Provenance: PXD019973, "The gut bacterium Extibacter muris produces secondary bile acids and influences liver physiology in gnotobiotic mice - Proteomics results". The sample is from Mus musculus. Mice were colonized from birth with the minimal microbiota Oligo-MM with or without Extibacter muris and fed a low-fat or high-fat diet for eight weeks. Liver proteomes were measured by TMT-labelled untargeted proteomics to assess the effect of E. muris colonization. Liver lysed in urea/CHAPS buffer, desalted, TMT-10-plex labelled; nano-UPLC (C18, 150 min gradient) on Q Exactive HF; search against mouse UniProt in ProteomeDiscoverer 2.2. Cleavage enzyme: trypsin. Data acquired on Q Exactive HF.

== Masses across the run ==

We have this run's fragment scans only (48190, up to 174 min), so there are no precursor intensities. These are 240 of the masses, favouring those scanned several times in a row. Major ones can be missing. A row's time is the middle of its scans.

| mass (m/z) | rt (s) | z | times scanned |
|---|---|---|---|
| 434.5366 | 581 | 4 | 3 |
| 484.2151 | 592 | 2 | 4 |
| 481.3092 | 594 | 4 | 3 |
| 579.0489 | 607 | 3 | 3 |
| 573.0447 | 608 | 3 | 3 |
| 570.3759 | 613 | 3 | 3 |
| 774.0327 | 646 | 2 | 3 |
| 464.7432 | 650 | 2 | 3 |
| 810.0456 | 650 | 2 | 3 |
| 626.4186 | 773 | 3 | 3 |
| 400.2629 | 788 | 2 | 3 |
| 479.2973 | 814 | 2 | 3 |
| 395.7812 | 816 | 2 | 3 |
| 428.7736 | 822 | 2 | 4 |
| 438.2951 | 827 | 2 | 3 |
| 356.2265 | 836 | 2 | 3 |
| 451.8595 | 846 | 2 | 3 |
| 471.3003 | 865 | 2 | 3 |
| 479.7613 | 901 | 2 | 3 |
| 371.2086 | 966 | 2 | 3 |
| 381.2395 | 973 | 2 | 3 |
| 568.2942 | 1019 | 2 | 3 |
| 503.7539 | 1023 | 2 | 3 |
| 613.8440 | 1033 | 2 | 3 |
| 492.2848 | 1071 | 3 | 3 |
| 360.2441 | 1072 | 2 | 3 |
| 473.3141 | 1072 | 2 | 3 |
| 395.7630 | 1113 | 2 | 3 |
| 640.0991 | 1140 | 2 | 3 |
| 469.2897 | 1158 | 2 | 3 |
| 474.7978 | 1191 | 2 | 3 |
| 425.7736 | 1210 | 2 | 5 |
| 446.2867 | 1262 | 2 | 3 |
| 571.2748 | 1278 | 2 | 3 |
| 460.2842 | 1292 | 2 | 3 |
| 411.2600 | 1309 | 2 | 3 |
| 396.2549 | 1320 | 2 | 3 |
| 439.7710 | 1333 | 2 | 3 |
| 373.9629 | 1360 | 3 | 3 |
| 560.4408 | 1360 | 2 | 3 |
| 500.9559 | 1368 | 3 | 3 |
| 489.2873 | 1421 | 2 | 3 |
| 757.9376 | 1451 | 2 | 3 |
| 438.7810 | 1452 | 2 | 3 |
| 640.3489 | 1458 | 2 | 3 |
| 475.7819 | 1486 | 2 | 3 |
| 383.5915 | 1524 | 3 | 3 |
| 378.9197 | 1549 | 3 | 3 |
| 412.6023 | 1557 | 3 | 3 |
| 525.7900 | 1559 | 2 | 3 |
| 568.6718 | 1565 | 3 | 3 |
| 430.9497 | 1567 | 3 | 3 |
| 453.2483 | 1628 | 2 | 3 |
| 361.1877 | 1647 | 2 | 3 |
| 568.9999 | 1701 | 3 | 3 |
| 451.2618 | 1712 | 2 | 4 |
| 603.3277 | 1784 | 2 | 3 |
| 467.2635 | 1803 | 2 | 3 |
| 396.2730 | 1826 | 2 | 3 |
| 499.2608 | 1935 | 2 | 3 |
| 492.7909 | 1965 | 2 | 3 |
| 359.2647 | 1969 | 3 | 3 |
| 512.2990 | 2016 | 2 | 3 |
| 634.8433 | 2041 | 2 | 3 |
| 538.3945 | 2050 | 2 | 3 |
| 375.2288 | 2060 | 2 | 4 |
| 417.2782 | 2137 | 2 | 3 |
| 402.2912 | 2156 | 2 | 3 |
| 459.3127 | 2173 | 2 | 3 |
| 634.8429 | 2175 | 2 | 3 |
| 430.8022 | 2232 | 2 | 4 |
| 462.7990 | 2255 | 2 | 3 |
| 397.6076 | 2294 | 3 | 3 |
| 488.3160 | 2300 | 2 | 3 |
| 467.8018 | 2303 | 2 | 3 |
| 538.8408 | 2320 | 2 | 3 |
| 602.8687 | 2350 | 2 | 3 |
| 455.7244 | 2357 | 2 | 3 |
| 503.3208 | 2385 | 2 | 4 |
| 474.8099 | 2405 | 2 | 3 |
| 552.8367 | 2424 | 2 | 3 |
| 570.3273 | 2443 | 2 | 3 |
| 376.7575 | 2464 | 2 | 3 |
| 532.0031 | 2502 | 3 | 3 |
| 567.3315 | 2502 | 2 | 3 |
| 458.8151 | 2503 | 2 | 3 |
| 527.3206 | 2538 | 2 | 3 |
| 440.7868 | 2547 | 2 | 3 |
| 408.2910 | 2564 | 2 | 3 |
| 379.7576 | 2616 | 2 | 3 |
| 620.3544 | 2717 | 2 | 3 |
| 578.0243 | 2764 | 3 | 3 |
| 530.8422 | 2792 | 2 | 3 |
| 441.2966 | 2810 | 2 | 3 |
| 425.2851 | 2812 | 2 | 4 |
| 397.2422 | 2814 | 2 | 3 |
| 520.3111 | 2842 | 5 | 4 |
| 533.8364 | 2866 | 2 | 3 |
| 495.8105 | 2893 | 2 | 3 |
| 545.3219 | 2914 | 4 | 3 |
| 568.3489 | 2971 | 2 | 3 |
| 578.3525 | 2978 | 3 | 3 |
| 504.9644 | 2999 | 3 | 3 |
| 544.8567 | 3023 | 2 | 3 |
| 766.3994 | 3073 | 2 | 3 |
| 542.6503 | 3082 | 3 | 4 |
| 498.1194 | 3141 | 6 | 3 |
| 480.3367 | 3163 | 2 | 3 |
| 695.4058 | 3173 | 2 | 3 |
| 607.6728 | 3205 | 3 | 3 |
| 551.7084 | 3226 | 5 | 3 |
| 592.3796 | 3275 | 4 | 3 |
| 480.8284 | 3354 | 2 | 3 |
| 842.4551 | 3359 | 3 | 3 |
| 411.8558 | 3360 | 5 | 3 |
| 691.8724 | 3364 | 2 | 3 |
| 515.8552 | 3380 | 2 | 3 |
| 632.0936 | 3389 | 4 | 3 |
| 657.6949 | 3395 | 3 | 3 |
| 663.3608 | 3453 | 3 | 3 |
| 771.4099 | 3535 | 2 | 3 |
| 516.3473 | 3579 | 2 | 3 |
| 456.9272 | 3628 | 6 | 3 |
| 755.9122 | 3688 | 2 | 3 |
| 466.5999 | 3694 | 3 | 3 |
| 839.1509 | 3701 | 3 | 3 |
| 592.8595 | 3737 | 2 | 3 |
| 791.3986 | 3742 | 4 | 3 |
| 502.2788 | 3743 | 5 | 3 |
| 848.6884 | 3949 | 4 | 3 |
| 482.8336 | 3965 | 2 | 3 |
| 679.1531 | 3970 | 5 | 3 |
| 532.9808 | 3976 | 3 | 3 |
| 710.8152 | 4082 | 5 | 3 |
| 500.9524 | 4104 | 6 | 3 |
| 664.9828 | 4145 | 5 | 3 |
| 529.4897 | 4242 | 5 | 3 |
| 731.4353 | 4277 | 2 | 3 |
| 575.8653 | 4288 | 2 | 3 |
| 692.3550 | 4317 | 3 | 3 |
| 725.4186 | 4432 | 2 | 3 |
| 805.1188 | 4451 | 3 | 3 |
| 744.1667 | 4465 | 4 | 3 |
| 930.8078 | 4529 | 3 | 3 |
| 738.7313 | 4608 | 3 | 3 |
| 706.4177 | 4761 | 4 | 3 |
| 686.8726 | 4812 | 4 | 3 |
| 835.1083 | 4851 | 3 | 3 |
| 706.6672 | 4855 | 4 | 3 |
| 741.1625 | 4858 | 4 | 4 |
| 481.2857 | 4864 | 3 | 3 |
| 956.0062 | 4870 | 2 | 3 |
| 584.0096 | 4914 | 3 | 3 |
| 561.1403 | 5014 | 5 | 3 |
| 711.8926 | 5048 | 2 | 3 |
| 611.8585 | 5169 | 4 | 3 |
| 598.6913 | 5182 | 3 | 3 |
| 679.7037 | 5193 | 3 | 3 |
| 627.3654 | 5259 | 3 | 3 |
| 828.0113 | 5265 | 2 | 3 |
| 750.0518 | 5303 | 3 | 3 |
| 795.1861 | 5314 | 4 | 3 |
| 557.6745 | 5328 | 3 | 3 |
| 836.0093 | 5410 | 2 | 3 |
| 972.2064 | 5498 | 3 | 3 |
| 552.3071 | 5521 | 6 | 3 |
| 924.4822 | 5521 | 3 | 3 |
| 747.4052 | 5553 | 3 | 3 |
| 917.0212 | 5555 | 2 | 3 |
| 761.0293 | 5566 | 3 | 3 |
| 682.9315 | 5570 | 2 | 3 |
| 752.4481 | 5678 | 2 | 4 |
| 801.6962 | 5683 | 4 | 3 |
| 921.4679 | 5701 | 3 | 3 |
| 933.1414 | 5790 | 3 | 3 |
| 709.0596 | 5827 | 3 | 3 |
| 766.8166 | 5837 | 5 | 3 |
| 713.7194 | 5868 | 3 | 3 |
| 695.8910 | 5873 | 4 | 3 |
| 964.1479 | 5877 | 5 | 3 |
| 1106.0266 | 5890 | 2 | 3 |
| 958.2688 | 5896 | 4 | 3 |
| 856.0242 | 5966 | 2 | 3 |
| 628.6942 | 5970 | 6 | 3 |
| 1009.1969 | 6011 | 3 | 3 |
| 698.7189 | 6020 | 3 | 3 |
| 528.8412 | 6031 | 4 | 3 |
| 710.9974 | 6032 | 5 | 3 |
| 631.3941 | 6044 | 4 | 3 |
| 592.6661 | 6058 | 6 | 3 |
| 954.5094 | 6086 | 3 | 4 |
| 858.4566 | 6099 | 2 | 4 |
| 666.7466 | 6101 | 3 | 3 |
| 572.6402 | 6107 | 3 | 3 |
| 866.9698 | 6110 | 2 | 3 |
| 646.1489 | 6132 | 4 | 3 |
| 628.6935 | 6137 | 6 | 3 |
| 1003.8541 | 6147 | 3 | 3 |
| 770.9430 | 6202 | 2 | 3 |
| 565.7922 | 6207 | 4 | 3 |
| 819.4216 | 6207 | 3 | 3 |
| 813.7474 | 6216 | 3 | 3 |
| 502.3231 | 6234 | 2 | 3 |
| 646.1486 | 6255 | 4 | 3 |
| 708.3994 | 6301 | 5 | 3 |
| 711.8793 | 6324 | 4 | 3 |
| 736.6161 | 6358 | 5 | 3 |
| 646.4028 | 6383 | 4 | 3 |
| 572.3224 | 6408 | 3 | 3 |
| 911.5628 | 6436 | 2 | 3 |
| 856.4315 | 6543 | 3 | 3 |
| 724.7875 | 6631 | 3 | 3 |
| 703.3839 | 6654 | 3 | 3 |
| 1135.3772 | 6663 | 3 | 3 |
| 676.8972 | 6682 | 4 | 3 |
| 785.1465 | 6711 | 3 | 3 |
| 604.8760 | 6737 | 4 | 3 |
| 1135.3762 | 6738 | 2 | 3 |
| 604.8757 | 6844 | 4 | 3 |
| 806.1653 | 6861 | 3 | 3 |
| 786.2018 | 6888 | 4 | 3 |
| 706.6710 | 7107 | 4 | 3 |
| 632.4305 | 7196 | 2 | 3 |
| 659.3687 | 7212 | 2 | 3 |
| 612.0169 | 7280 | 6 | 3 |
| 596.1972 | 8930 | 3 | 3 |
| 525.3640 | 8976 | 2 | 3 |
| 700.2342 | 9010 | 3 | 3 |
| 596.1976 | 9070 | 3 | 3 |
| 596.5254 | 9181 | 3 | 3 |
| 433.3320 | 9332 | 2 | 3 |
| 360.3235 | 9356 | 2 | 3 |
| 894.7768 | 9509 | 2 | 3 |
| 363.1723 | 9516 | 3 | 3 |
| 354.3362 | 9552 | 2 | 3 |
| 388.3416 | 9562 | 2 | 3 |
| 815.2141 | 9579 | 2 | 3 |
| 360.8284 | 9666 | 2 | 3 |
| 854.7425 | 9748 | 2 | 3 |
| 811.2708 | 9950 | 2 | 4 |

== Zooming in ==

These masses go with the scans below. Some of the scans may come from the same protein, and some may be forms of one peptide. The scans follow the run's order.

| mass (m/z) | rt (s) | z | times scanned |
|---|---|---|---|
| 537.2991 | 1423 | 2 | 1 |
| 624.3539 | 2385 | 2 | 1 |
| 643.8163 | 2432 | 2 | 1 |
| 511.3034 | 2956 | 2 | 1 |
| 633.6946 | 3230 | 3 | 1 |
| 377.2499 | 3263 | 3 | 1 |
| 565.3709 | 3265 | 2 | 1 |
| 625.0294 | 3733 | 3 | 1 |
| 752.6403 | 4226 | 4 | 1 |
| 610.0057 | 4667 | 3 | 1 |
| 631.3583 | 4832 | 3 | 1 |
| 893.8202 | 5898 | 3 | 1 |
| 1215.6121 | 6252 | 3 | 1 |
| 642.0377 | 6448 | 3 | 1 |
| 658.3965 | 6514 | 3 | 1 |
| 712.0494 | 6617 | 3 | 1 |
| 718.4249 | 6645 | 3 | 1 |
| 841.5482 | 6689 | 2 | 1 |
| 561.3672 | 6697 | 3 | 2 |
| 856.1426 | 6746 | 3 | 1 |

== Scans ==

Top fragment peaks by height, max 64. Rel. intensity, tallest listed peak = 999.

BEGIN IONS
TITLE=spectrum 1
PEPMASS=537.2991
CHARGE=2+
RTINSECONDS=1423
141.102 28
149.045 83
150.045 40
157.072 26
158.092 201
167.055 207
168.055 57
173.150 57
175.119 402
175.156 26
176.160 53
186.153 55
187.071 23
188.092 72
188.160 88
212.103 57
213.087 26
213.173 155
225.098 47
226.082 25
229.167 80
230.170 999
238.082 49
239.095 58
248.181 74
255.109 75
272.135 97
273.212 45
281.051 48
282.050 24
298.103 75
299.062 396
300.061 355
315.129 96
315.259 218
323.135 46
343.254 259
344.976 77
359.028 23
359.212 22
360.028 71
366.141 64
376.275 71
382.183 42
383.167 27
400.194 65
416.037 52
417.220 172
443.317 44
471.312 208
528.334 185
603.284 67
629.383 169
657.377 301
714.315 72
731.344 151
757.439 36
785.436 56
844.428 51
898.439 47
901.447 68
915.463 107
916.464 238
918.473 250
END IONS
First choice: (tmt)-IQGEQNR 99%
Protein: C-type lectin domain family 4 member F (Clec4f, P70194)
Peak annotations: 158.092 y1-NH3, 175.119 y1, 230.170 intact tag, 272.135 y2-NH3, 315.129 QGE internal, 315.259 a1, 343.254 b1, 400.194 y3-NH3, 417.220 y3, 443.317 a2, 471.312 b2, 528.334 b3, 603.284 y5, 629.383 a4, 657.377 b4, 714.315 y6-NH3, 731.344 y6, 757.439 a5, 785.436 b5

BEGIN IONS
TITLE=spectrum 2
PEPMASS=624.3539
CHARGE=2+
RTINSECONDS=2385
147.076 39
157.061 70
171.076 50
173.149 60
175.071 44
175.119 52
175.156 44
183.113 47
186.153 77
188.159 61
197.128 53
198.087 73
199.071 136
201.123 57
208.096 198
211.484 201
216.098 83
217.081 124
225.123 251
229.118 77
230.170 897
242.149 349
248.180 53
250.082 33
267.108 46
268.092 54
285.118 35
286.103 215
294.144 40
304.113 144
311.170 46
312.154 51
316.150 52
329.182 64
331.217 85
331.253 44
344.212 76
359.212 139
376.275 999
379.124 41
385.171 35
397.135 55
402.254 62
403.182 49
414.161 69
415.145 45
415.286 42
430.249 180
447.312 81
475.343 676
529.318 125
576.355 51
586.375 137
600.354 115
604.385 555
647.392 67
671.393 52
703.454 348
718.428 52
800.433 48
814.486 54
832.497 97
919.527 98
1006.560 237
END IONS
First choice: unknown

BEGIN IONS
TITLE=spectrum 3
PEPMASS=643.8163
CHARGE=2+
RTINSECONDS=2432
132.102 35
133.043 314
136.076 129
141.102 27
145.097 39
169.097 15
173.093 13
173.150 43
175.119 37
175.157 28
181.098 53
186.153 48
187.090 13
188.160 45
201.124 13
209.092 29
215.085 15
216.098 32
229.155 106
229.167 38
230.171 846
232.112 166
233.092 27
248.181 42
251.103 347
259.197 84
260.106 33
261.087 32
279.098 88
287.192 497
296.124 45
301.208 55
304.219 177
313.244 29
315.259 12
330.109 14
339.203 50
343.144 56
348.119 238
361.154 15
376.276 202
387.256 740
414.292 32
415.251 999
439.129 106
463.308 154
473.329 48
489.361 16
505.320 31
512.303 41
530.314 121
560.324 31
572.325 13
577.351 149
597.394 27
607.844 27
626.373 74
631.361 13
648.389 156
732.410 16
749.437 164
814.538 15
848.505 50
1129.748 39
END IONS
First choice: DYC(cam)VTANSK(tmt) 99%
Protein: L-lactate dehydrogenase A chain (Ldha, P06151)
Peak annotations: 133.043 C(cam) immonium, 136.076 Y immonium, 230.171 intact tag, 251.103 a2, 261.087 b2-H2O, 279.098 b2, 343.144 C(cam)VT-H2O internal, 361.154 C(cam)VT internal, 376.276 y1, 439.129 b3, 463.308 y2, 560.324 y3-NH3, 577.351 y3, 631.361 y4-NH3, 648.389 y4, 732.410 y5-NH3, 749.437 y5, 848.505 y6

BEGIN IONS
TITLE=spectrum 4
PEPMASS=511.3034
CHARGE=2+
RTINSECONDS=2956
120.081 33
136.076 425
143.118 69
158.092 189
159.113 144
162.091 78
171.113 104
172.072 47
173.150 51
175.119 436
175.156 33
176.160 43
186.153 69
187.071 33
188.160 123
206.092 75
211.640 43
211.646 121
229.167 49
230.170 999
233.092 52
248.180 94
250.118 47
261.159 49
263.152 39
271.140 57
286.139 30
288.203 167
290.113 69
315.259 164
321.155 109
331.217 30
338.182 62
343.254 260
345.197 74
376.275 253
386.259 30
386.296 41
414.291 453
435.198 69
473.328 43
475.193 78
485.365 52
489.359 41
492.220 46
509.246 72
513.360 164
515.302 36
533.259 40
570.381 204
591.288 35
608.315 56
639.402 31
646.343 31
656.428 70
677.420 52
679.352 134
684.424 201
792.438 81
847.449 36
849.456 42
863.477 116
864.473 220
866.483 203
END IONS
First choice: (tmt)-LAVGNYR 99%
Protein: Mitochondrial fission 1 protein (Fis1, Q9CQ92)
Peak annotations: 136.076 Y immonium, 143.118 AV-CO internal, 158.092 y1-NH3, 171.113 AV internal, 172.072 GN internal, 175.119 y1, 230.170 intact tag, 271.140 VGN internal, 315.259 a1, 321.155 y2-NH3, 338.182 y2, 343.254 b1, 386.296 a2, 414.291 b2, 435.198 y3-NH3, 485.365 a3, 492.220 y4-NH3, 509.246 y4, 513.360 b3, 570.381 b4, 591.288 y5-NH3, 608.315 y5, 656.428 a5, 679.352 y6, 684.424 b5

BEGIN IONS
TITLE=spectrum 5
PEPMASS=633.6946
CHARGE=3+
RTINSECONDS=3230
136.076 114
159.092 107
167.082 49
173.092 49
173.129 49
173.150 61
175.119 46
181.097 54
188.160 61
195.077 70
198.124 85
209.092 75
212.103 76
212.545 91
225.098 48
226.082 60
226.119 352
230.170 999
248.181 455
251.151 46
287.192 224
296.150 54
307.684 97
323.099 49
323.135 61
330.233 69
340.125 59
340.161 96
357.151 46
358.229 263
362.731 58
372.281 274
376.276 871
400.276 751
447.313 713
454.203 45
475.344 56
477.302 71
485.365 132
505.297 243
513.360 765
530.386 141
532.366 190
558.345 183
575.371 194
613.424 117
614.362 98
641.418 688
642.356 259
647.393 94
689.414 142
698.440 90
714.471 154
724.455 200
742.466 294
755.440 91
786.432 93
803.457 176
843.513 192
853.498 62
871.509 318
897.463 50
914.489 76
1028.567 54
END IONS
First choice: (tmt)-GLLQTEPQNNQAK(tmt) 99%
Protein: Mitochondrial fission 1 protein (Fis1, Q9CQ92)
Peak annotations: 198.124 PQ-CO internal, 226.119 PQ internal, 230.170 intact tag, 287.192 b1, 340.161 PQN internal, 357.151 QNN internal, 372.281 a2, 376.276 y1, 400.276 b2, 447.313 y2, 454.203 PQNN internal, 485.365 a3, 513.360 b3, 558.345 y3-NH3, 575.371 y3, 613.424 a4, 641.418 b4, 689.414 y4, 714.471 a5, 724.455 b5-H2O, 742.466 b5, 786.432 y5-NH3, 803.457 y5, 843.513 a6, 853.498 b6-H2O, 871.509 b6, 914.489 y6-NH3, 1028.567 y7

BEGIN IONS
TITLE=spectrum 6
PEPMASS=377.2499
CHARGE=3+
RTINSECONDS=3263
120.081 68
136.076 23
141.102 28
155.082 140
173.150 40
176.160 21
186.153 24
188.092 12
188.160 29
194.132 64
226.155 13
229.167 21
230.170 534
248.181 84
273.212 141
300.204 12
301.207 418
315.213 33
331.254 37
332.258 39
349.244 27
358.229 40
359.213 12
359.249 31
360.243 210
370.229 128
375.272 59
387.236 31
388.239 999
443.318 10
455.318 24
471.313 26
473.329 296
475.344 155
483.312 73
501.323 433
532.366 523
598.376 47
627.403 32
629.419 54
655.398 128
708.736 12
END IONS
First choice: (tmt)-ASLPGVK(tmt) 99%
Protein: Elongation factor 1-beta (Eef1b, O70251)
Peak annotations: 155.082 PG internal, 230.170 intact tag, 273.212 a1, 301.207 b1, 315.213 y4(2+), 359.249 y1-NH3, 360.243 a2, 370.229 b2-H2O, 388.239 b2, 473.329 a3, 475.344 y2, 483.312 b3-H2O, 501.323 b3, 532.366 y3, 598.376 b4, 627.403 a5, 629.419 y4, 655.398 b5

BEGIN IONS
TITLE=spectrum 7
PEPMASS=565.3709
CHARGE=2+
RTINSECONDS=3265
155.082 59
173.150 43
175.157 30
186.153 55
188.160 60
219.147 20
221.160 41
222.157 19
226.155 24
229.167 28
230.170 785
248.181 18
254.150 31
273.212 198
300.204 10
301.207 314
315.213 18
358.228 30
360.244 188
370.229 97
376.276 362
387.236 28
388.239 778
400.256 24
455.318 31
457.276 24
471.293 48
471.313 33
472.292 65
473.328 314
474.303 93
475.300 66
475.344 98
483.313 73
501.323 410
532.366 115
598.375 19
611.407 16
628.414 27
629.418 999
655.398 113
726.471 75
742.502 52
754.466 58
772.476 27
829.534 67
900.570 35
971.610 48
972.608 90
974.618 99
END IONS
Same neutral mass as scan 6, at another charge and at about the same time. Shared peaks include that scan's b2, b3, b4, b5, y2, y3, y4 and y4(2+).
First choice: (tmt)-ASLPGVK(tmt) 99%
Protein: Elongation factor 1-beta (Eef1b, O70251)
Peak annotations: 155.082 PG internal, 230.170 intact tag, 254.150 PGV internal, 273.212 a1, 301.207 b1, 315.213 y4(2+), 360.244 a2, 370.229 b2-H2O, 376.276 y1, 388.239 b2, 473.328 a3, 475.344 y2, 483.313 b3-H2O, 501.323 b3, 532.366 y3, 598.375 b4, 611.407 y4-H2O, 629.418 y4, 655.398 b5, 726.471 a6, 742.502 y5, 754.466 b6, 829.534 y6

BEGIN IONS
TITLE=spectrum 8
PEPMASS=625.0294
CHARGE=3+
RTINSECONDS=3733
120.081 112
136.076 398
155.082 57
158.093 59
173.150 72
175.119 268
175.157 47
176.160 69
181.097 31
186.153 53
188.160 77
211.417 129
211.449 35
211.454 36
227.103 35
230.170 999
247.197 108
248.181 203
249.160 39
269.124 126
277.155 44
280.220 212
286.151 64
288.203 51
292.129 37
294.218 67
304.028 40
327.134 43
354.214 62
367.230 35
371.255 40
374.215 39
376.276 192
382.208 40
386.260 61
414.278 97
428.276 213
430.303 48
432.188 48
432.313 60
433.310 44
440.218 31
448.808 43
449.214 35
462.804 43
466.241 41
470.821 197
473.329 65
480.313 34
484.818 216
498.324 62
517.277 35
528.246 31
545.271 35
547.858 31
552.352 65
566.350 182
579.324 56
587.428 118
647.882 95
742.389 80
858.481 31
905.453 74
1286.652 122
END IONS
First choice: (tmt)-K(tmt)PGNIYYLYQR 99%
Protein: Uncharacterized protein C1orf50 homolog (Q5EBG8)
Peak annotations: 136.076 Y immonium, 158.093 y1-NH3, 175.119 y1, 230.170 intact tag, 269.124 PGN internal, 286.151 y2-NH3, 294.218 b1(2+), 371.255 b3(2+), 382.208 PGNI internal, 428.276 b4(2+), 440.218 IYY internal, 449.214 y3-NH3, 466.241 y3, 484.818 b5(2+), 545.271 PGNIY internal, 566.350 b6(2+), 579.324 y4, 587.428 b1, 647.882 b7(2+), 742.389 y5, 905.453 y6, 1286.652 y10

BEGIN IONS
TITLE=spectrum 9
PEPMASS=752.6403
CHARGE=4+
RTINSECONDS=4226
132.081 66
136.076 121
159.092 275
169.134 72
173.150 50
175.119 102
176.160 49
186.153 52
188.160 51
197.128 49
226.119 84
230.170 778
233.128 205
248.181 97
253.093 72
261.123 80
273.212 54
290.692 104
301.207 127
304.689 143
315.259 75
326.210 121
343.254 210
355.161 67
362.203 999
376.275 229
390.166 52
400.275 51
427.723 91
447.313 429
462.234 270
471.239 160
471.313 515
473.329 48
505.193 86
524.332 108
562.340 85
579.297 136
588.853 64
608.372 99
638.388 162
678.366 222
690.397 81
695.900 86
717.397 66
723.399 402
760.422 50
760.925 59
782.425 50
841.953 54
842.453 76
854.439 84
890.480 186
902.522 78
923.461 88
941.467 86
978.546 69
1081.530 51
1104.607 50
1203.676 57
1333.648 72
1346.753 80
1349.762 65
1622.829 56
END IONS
First choice: (tmt)-LQHDMSWTPYEDVEK(tmt)QDAK(tmt) 99%
Protein: Uncharacterized protein C1orf50 homolog (Q5EBG8)
Peak annotations: 136.076 Y immonium, 159.092 W immonium, 230.170 intact tag, 233.128 PY-CO internal, 253.093 HD internal, 261.123 PY internal, 304.689 b3(2+), 315.259 a1, 343.254 b1, 362.203 b4(2+), 376.275 y1, 390.166 PYE internal, 427.723 b5(2+), 447.313 y2, 462.234 b6-H2O(2+), 471.239 b6(2+), 471.313 b2, 505.193 PYED internal, 524.332 y5(2+), 562.340 y3, 588.853 y6(2+), 608.372 b3, 638.388 y7(2+), 690.397 y4, 695.900 y8(2+), 723.399 b4, 760.422 y9(2+), 760.925 y9(2+)+i, 841.953 y10(2+), 842.453 y10(2+)+i, 854.439 b5, 890.480 y11(2+), 923.461 b6-H2O, 941.467 b6

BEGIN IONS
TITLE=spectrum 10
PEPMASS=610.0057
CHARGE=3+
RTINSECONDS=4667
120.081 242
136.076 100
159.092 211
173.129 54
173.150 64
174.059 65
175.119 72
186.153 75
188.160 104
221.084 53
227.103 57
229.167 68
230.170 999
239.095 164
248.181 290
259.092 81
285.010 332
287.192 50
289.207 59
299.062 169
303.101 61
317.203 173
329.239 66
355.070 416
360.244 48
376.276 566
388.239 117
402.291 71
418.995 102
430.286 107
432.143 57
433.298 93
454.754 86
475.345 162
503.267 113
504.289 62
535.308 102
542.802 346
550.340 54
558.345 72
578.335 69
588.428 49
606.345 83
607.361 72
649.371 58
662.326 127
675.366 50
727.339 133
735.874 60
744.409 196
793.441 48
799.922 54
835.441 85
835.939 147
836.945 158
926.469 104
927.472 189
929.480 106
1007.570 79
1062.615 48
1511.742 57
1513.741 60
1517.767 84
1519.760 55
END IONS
First choice: (tmt)-SIQADGLVWGSSK(tmt) + a sodium ion in place of a proton (+21.982 Da) (site open) 90%
Protein: Elongation factor 1-beta (Eef1b, O70251)
Peak annotations: 159.092 W immonium, 230.170 intact tag, 289.207 a1, 317.203 b1, 376.276 y1, 402.291 a2, 430.286 b2, 550.340 y3, 558.345 b3, 607.361 y4, 793.441 y5, 1062.615 y8

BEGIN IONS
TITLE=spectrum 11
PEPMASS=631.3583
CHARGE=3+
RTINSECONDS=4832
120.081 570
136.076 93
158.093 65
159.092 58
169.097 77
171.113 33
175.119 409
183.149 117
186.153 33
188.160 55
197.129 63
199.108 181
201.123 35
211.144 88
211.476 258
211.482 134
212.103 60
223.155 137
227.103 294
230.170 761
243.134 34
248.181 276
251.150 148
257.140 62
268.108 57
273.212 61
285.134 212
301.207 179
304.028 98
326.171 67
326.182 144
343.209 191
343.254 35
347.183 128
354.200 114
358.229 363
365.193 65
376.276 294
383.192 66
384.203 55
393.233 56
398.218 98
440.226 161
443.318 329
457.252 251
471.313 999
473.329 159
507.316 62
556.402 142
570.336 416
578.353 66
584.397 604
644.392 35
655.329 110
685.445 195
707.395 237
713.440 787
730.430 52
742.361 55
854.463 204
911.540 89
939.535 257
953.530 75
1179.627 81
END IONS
First choice: (tmt)-AGLLEPEVFHLNPAR 99%
Protein: Carnitine O-palmitoyltransferase 2, mitochondrial (Cpt2, P52825)
Peak annotations: 120.081 F immonium, 158.093 y1-NH3, 169.097 PA internal, 171.113 GL internal, 175.119 y1, 199.108 EP-CO internal, 212.103 NP internal, 223.155 HL-CO internal, 227.103 EP internal, 230.170 intact tag, 243.134 LE internal, 251.150 HL internal, 257.140 FH-CO internal, 273.212 a1, 285.134 FH internal, 301.207 b1, 326.171 PEV internal, 326.182 y3-NH3, 343.209 y3, 354.200 y6(2+), 358.229 b2, 365.193 HLN internal, 384.203 VFH internal, 398.218 FHL internal, 440.226 y4-NH3, 443.318 a3, 457.252 y4, 471.313 b3, 556.402 a4, 570.336 y5, 584.397 b4, 685.445 a5, 707.395 y6, 713.440 b5, 854.463 y7, 911.540 a7, 939.535 b7, 953.530 y8, 1179.627 y10

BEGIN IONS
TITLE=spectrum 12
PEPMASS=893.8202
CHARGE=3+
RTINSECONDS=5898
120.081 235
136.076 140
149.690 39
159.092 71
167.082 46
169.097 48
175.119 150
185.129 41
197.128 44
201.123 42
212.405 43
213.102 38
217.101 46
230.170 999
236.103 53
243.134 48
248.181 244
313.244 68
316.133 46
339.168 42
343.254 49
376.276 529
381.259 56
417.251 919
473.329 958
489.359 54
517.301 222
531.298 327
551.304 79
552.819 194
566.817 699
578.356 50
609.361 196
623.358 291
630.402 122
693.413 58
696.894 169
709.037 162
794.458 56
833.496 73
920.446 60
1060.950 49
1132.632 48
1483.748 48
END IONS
First choice: (tmt)-MK(tmt)DPMAIFFTSGTTGYPK(tmt) 99%
Protein: Acyl-coenzyme A synthetase ACSM1, mitochondrial (Acsm1, Q91VA0)
Peak annotations: 120.081 F immonium, 136.076 Y immonium, 185.129 AI internal, 230.170 intact tag, 376.276 y1, 417.251 b3(2+), 473.329 y2, 531.298 b5(2+), 566.817 b6(2+), 623.358 b7(2+), 693.413 y4, 696.894 b8(2+), 794.458 y5, 833.496 b3, 1132.632 b6

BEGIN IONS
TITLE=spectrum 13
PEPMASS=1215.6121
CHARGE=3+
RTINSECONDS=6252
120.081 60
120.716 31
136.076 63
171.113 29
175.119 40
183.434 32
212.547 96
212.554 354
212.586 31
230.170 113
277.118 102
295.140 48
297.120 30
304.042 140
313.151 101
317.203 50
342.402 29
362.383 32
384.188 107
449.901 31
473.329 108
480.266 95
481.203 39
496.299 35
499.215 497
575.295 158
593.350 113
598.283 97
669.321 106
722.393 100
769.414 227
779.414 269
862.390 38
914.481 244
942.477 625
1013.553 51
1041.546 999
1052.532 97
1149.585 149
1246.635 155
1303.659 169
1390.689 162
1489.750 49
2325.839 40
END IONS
First choice: (tmt)-SYIEGYVPSQADVAVFEAVSGPPPADLC(cam)HALR 99%
Protein: Elongation factor 1-beta (Eef1b, O70251)
Peak annotations: 120.081 F immonium, 136.076 Y immonium, 171.113 VA internal, 175.119 y1, 230.170 intact tag, 277.118 FE internal, 295.140 PSQ-H2O internal, 313.151 PSQ internal, 317.203 b1, 384.188 PSQA internal, 480.266 b2, 496.299 y4, 499.215 PSQAD internal, 575.295 y10(2+), 593.350 b3, 598.283 PSQADV internal, 722.393 b4, 769.414 y6, 779.414 b5, 914.481 a6, 942.477 b6, 1013.553 a7, 1041.546 b7, 1052.532 y9, 1149.585 y10, 1246.635 y11, 1303.659 y12, 1390.689 y13, 1489.750 y14

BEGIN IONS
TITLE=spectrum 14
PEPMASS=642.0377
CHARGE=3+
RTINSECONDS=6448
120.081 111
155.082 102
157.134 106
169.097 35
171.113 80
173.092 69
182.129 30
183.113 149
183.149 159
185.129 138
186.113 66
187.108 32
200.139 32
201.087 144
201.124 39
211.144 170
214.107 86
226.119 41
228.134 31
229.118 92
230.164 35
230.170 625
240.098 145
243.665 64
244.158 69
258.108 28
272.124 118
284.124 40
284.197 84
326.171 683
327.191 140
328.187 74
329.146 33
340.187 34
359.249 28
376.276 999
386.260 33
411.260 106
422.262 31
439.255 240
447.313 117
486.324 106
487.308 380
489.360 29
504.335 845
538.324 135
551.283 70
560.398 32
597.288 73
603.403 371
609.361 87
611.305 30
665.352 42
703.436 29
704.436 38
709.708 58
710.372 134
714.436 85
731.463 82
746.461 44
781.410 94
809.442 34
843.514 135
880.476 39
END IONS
First choice: VGDPLDLVALAEQVQK(tmt) 99%
Protein: Uncharacterized protein C1orf50 homolog (Q5EBG8)
Peak annotations: 230.170 intact tag, 244.158 y2-NH3(2+), 272.124 b3, 284.197 LVA internal, 326.171 DPL internal, 328.187 DLV internal, 329.146 AEQ internal, 359.249 y1-NH3, 376.276 y1, 439.255 PLDL internal, 486.324 y2-H2O, 487.308 y2-NH3, 504.335 y2, 538.324 PLDLV internal, 597.288 b6, 603.403 y3, 609.361 PLDLVA internal, 710.372 b7, 714.436 y4-NH3, 731.463 y4, 809.442 b8, 880.476 b9

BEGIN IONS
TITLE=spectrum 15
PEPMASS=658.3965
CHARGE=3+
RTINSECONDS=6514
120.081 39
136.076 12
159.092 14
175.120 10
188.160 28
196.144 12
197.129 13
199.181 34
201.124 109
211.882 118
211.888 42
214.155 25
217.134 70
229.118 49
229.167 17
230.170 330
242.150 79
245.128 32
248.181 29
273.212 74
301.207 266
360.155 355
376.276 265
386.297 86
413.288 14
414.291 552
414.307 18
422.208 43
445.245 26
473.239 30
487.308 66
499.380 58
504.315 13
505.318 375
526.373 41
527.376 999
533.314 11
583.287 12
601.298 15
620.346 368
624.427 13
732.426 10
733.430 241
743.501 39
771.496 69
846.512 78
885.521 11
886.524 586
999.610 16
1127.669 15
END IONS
First choice: (tmt)-AILPFDLQIIDEK(tmt) 99%
Protein: Acyl-coenzyme A synthetase ACSM1, mitochondrial (Acsm1, Q91VA0)
Peak annotations: 120.081 F immonium, 201.124 DL-CO internal, 214.155 LQ-CO internal, 217.134 PF-CO internal, 229.118 DL internal, 230.170 intact tag, 242.150 LQ internal, 245.128 PF internal, 273.212 a1, 301.207 b1, 360.155 PFD internal, 376.276 y1, 386.297 a2, 414.291 b2, 473.239 LPFD internal, 487.308 y2-H2O, 499.380 a3, 505.318 y2, 527.376 b3, 601.298 PFDLQ internal, 620.346 y3, 624.427 b4, 733.430 y4, 743.501 a5, 771.496 b5, 846.512 y5, 886.524 b6, 999.610 b7, 1127.669 b8

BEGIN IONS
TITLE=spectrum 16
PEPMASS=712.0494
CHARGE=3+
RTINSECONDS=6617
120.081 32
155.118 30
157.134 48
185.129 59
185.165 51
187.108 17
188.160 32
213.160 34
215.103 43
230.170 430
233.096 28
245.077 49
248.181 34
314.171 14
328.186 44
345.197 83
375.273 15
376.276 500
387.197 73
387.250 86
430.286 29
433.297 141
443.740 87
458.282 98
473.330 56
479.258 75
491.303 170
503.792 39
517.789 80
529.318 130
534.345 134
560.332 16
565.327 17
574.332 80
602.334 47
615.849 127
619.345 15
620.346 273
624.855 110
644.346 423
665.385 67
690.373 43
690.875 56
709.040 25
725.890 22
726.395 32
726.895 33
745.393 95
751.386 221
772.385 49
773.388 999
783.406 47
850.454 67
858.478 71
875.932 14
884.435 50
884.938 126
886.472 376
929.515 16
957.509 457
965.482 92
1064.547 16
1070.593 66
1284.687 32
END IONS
First choice: (tmt)-DLADELALVDVMEDK(tmt) 99%
Protein: L-lactate dehydrogenase A chain (Ldha, P06151)
Peak annotations: 157.134 LA-CO internal, 185.129 LA internal, 185.165 LV-CO internal, 187.108 VD-CO internal, 213.160 LV internal, 215.103 VD internal, 230.170 intact tag, 245.077 DE internal, 314.171 ELA internal, 328.186 LVD internal, 345.197 b1, 376.276 y1, 430.286 a2, 458.282 b2, 491.303 y2, 529.318 b3, 602.334 y3-H2O, 620.346 y3, 644.346 b4, 745.393 a5, 751.386 y4, 773.388 b5, 850.454 y5, 858.478 a6, 886.472 b6, 929.515 a7, 957.509 b7, 965.482 y6, 1064.547 y7, 1070.593 b8, 1284.687 b10

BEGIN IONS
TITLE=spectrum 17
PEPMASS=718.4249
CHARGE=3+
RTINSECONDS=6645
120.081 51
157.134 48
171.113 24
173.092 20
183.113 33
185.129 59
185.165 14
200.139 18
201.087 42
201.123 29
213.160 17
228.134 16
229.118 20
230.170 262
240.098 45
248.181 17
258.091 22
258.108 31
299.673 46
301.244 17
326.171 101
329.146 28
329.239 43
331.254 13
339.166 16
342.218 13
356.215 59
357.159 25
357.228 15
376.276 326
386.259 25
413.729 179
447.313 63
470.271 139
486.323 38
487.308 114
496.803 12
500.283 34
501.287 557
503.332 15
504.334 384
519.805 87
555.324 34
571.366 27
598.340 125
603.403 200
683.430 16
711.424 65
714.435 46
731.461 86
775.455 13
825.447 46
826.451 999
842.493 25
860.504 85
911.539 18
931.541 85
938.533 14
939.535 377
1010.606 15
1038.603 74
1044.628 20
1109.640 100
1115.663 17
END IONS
Compared with scan 14, the neutral mass is about 229.16 Da heavier. Shared peaks include that scan's y1, y2, y3 and y4. Shifted by that mass: that scan's b3 to 501.287, b6 to 826.451, b7 to 939.535, b8 to 1038.603, b9 to 1109.640.
First choice: (tmt)-VGDPLDLVALAEQVQK(tmt) 99%
Protein: Uncharacterized protein C1orf50 homolog (Q5EBG8)
Peak annotations: 157.134 AL-CO internal, 171.113 VA internal, 173.092 AE-CO internal, 185.129 AL internal, 185.165 LV-CO internal, 200.139 QV-CO internal, 201.087 AE internal, 201.123 LD-CO internal, 213.160 LV internal, 228.134 QV internal, 229.118 LD internal, 230.170 intact tag, 240.098 EQ-H2O internal, 258.108 EQ internal, 301.244 a1, 326.171 DPL internal, 329.146 AEQ internal, 329.239 b1, 376.276 y1, 386.259 b2, 486.323 y2-H2O, 487.308 y2-NH3, 501.287 b3, 504.334 y2, 598.340 b4, 603.403 y3, 683.430 a5, 711.424 b5, 714.435 y4-NH3, 731.461 y4, 826.451 b6, 842.493 y5-H2O, 860.504 y5, 911.539 a7, 931.541 y6, 939.535 b7, 1010.606 a8, 1038.603 b8, 1044.628 y7, 1109.640 b9, 1115.663 y8

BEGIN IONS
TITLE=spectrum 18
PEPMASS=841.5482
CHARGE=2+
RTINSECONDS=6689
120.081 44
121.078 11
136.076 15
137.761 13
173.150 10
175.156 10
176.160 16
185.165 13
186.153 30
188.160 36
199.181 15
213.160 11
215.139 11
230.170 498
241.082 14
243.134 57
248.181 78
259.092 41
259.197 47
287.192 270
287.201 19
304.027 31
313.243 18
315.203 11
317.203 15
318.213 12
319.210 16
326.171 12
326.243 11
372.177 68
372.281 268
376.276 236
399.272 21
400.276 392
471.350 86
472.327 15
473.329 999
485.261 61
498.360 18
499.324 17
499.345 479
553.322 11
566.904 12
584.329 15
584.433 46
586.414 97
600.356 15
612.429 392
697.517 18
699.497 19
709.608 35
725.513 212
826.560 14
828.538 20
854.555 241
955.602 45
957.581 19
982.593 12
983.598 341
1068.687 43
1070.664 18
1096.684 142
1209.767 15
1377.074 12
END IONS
First choice: (tmt)-GIVLLEELLPK(tmt) 99%
Protein: Mitochondrial fission 1 protein (Fis1, Q9CQ92)
Peak annotations: 185.165 IV-CO internal, 213.160 IV internal, 215.139 LE-CO internal, 230.170 intact tag, 241.082 EE-H2O internal, 243.134 LE internal, 259.092 EE internal, 259.197 a1, 287.192 b1, 326.243 IVL internal, 372.177 LEE internal, 372.281 a2, 376.276 y1, 400.276 b2, 471.350 a3, 473.329 y2, 485.261 LLEE internal, 499.345 b3, 584.433 a4, 586.414 y3, 612.429 b4, 697.517 a5, 699.497 y4, 725.513 b5, 826.560 a6, 828.538 y5, 854.555 b6, 955.602 a7, 957.581 y6, 983.598 b7, 1068.687 a8, 1070.664 y7, 1096.684 b8, 1209.767 b9

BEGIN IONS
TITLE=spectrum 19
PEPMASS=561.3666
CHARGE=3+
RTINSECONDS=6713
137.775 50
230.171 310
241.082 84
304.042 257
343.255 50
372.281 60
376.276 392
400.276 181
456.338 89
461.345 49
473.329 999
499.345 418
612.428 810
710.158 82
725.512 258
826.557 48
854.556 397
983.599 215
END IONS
Same neutral mass as scan 18, at another charge and at about the same time. The peaks in common include scan 18's b2, b3, b4, b5, b6, b7, y1 and y2.
First choice: (tmt)-GIVLLEELLPK(tmt) 99%
Protein: Mitochondrial fission 1 protein (Fis1, Q9CQ92)
Peak annotations: 230.171 intact tag, 372.281 a2, 376.276 y1, 400.276 b2, 473.329 y2, 499.345 b3, 612.428 b4, 725.512 b5, 826.557 a6, 854.556 b6, 983.599 b7

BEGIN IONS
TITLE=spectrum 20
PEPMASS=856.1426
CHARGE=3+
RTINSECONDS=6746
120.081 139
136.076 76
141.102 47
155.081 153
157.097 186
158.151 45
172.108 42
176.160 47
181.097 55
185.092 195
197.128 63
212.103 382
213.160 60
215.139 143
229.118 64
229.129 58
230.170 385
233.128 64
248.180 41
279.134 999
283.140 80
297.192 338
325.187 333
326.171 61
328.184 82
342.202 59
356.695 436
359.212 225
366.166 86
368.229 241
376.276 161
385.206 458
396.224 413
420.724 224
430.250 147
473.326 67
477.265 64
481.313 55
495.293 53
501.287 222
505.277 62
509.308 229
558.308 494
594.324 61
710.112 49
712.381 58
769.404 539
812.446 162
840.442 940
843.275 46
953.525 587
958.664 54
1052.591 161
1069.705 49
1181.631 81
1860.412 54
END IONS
First choice: (tmt)-EAAGPGGALVELTPTPGGLALVSPY 90%
Protein: Uncharacterized protein C1orf50 homolog (Q5EBG8)
Peak annotations: 136.076 Y immonium, 155.081 GP internal, 157.097 SP-CO internal, 185.092 SP internal, 197.128 LT-H2O internal, 212.103 GPG internal, 213.160 LV internal, 215.139 LT internal, 229.118 VE internal, 230.170 intact tag, 279.134 y2, 283.140 AGPG internal, 325.187 PGGL internal, 342.202 LVE internal, 359.212 b1, 366.166 y3, 396.224 PGGAL internal, 430.250 b2, 495.293 PGGALV internal, 501.287 b3, 509.308 PGGLAL internal, 558.308 b4, 712.381 b6, 769.404 b7, 812.446 a8, 840.442 b8, 953.525 b9, 1052.591 b10, 1181.631 b11

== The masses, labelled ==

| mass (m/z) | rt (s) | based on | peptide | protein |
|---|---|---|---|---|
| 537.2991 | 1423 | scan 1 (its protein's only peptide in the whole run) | (tmt)-IQGEQNR | Clec4f (rests on one peptide) |
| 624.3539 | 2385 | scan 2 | unknown | - |
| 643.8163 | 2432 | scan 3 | DYC(cam)VTANSK(tmt) | Ldha |
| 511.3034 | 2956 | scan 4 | (tmt)-LAVGNYR | Fis1 |
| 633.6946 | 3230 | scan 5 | (tmt)-GLLQTEPQNNQAK(tmt) | Fis1 |
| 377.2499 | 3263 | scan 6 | (tmt)-ASLPGVK(tmt) | Eef1b |
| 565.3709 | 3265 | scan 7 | (tmt)-ASLPGVK(tmt) | Eef1b |
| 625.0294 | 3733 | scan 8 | (tmt)-K(tmt)PGNIYYLYQR | Uncharacterized protein C1orf50 homolog (Q5EBG8) |
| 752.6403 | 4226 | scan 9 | (tmt)-LQHDMSWTPYEDVEK(tmt)QDAK(tmt) | Uncharacterized protein C1orf50 homolog (Q5EBG8) |
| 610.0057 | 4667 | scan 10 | (tmt)-SIQADGLVWGSSK(tmt) and a sodium ion in place of a proton (+21.982 Da), position not fixed by the fragments | Eef1b |
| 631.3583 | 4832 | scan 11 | (tmt)-AGLLEPEVFHLNPAR | Cpt2 |
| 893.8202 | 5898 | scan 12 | (tmt)-MK(tmt)DPMAIFFTSGTTGYPK(tmt) | Acsm1 |
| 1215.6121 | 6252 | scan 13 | (tmt)-SYIEGYVPSQADVAVFEAVSGPPPADLC(cam)HALR | Eef1b |
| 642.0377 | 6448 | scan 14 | VGDPLDLVALAEQVQK(tmt) | Uncharacterized protein C1orf50 homolog (Q5EBG8) |
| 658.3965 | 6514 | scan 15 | (tmt)-AILPFDLQIIDEK(tmt) | Acsm1 |
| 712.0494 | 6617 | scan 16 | (tmt)-DLADELALVDVMEDK(tmt) | Ldha |
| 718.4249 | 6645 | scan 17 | (tmt)-VGDPLDLVALAEQVQK(tmt) | Uncharacterized protein C1orf50 homolog (Q5EBG8) |
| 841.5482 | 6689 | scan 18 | (tmt)-GIVLLEELLPK(tmt) | Fis1 |
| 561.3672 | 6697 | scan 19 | (tmt)-GIVLLEELLPK(tmt) | Fis1 |
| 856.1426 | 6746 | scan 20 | (tmt)-EAAGPGGALVELTPTPGGLALVSPY | Uncharacterized protein C1orf50 homolog (Q5EBG8) |

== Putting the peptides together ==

- Scans 3 and 16: 2 peptides of L-lactate dehydrogenase A chain (Ldha, P06151). These scans cover residues 43-57 and 82-90 of its 332 residues.
- Scans 4, 5, 18 and 19: 3 peptides of Mitochondrial fission 1 protein (Fis1, Q9CQ92). These scans cover residues 54-64, 77-83 and 96-108 of its 152 residues.
- Scans 6, 7, 10 and 13: 3 peptides of Elongation factor 1-beta (Eef1b, O70251). These scans cover residues 23-54, 67-73 and 164-176 of its 225 residues.
- Scans 8, 9, 14, 17 and 20: 4 peptides of Uncharacterized protein C1orf50 homolog (Q5EBG8). These scans cover residues 21-45, 50-65, 115-125 and 154-172 of its 199 residues.
- Scans 12 and 15: 2 peptides of Acyl-coenzyme A synthetase ACSM1, mitochondrial (Acsm1, Q91VA0). These scans cover residues 213-230 and 388-400 of its 573 residues.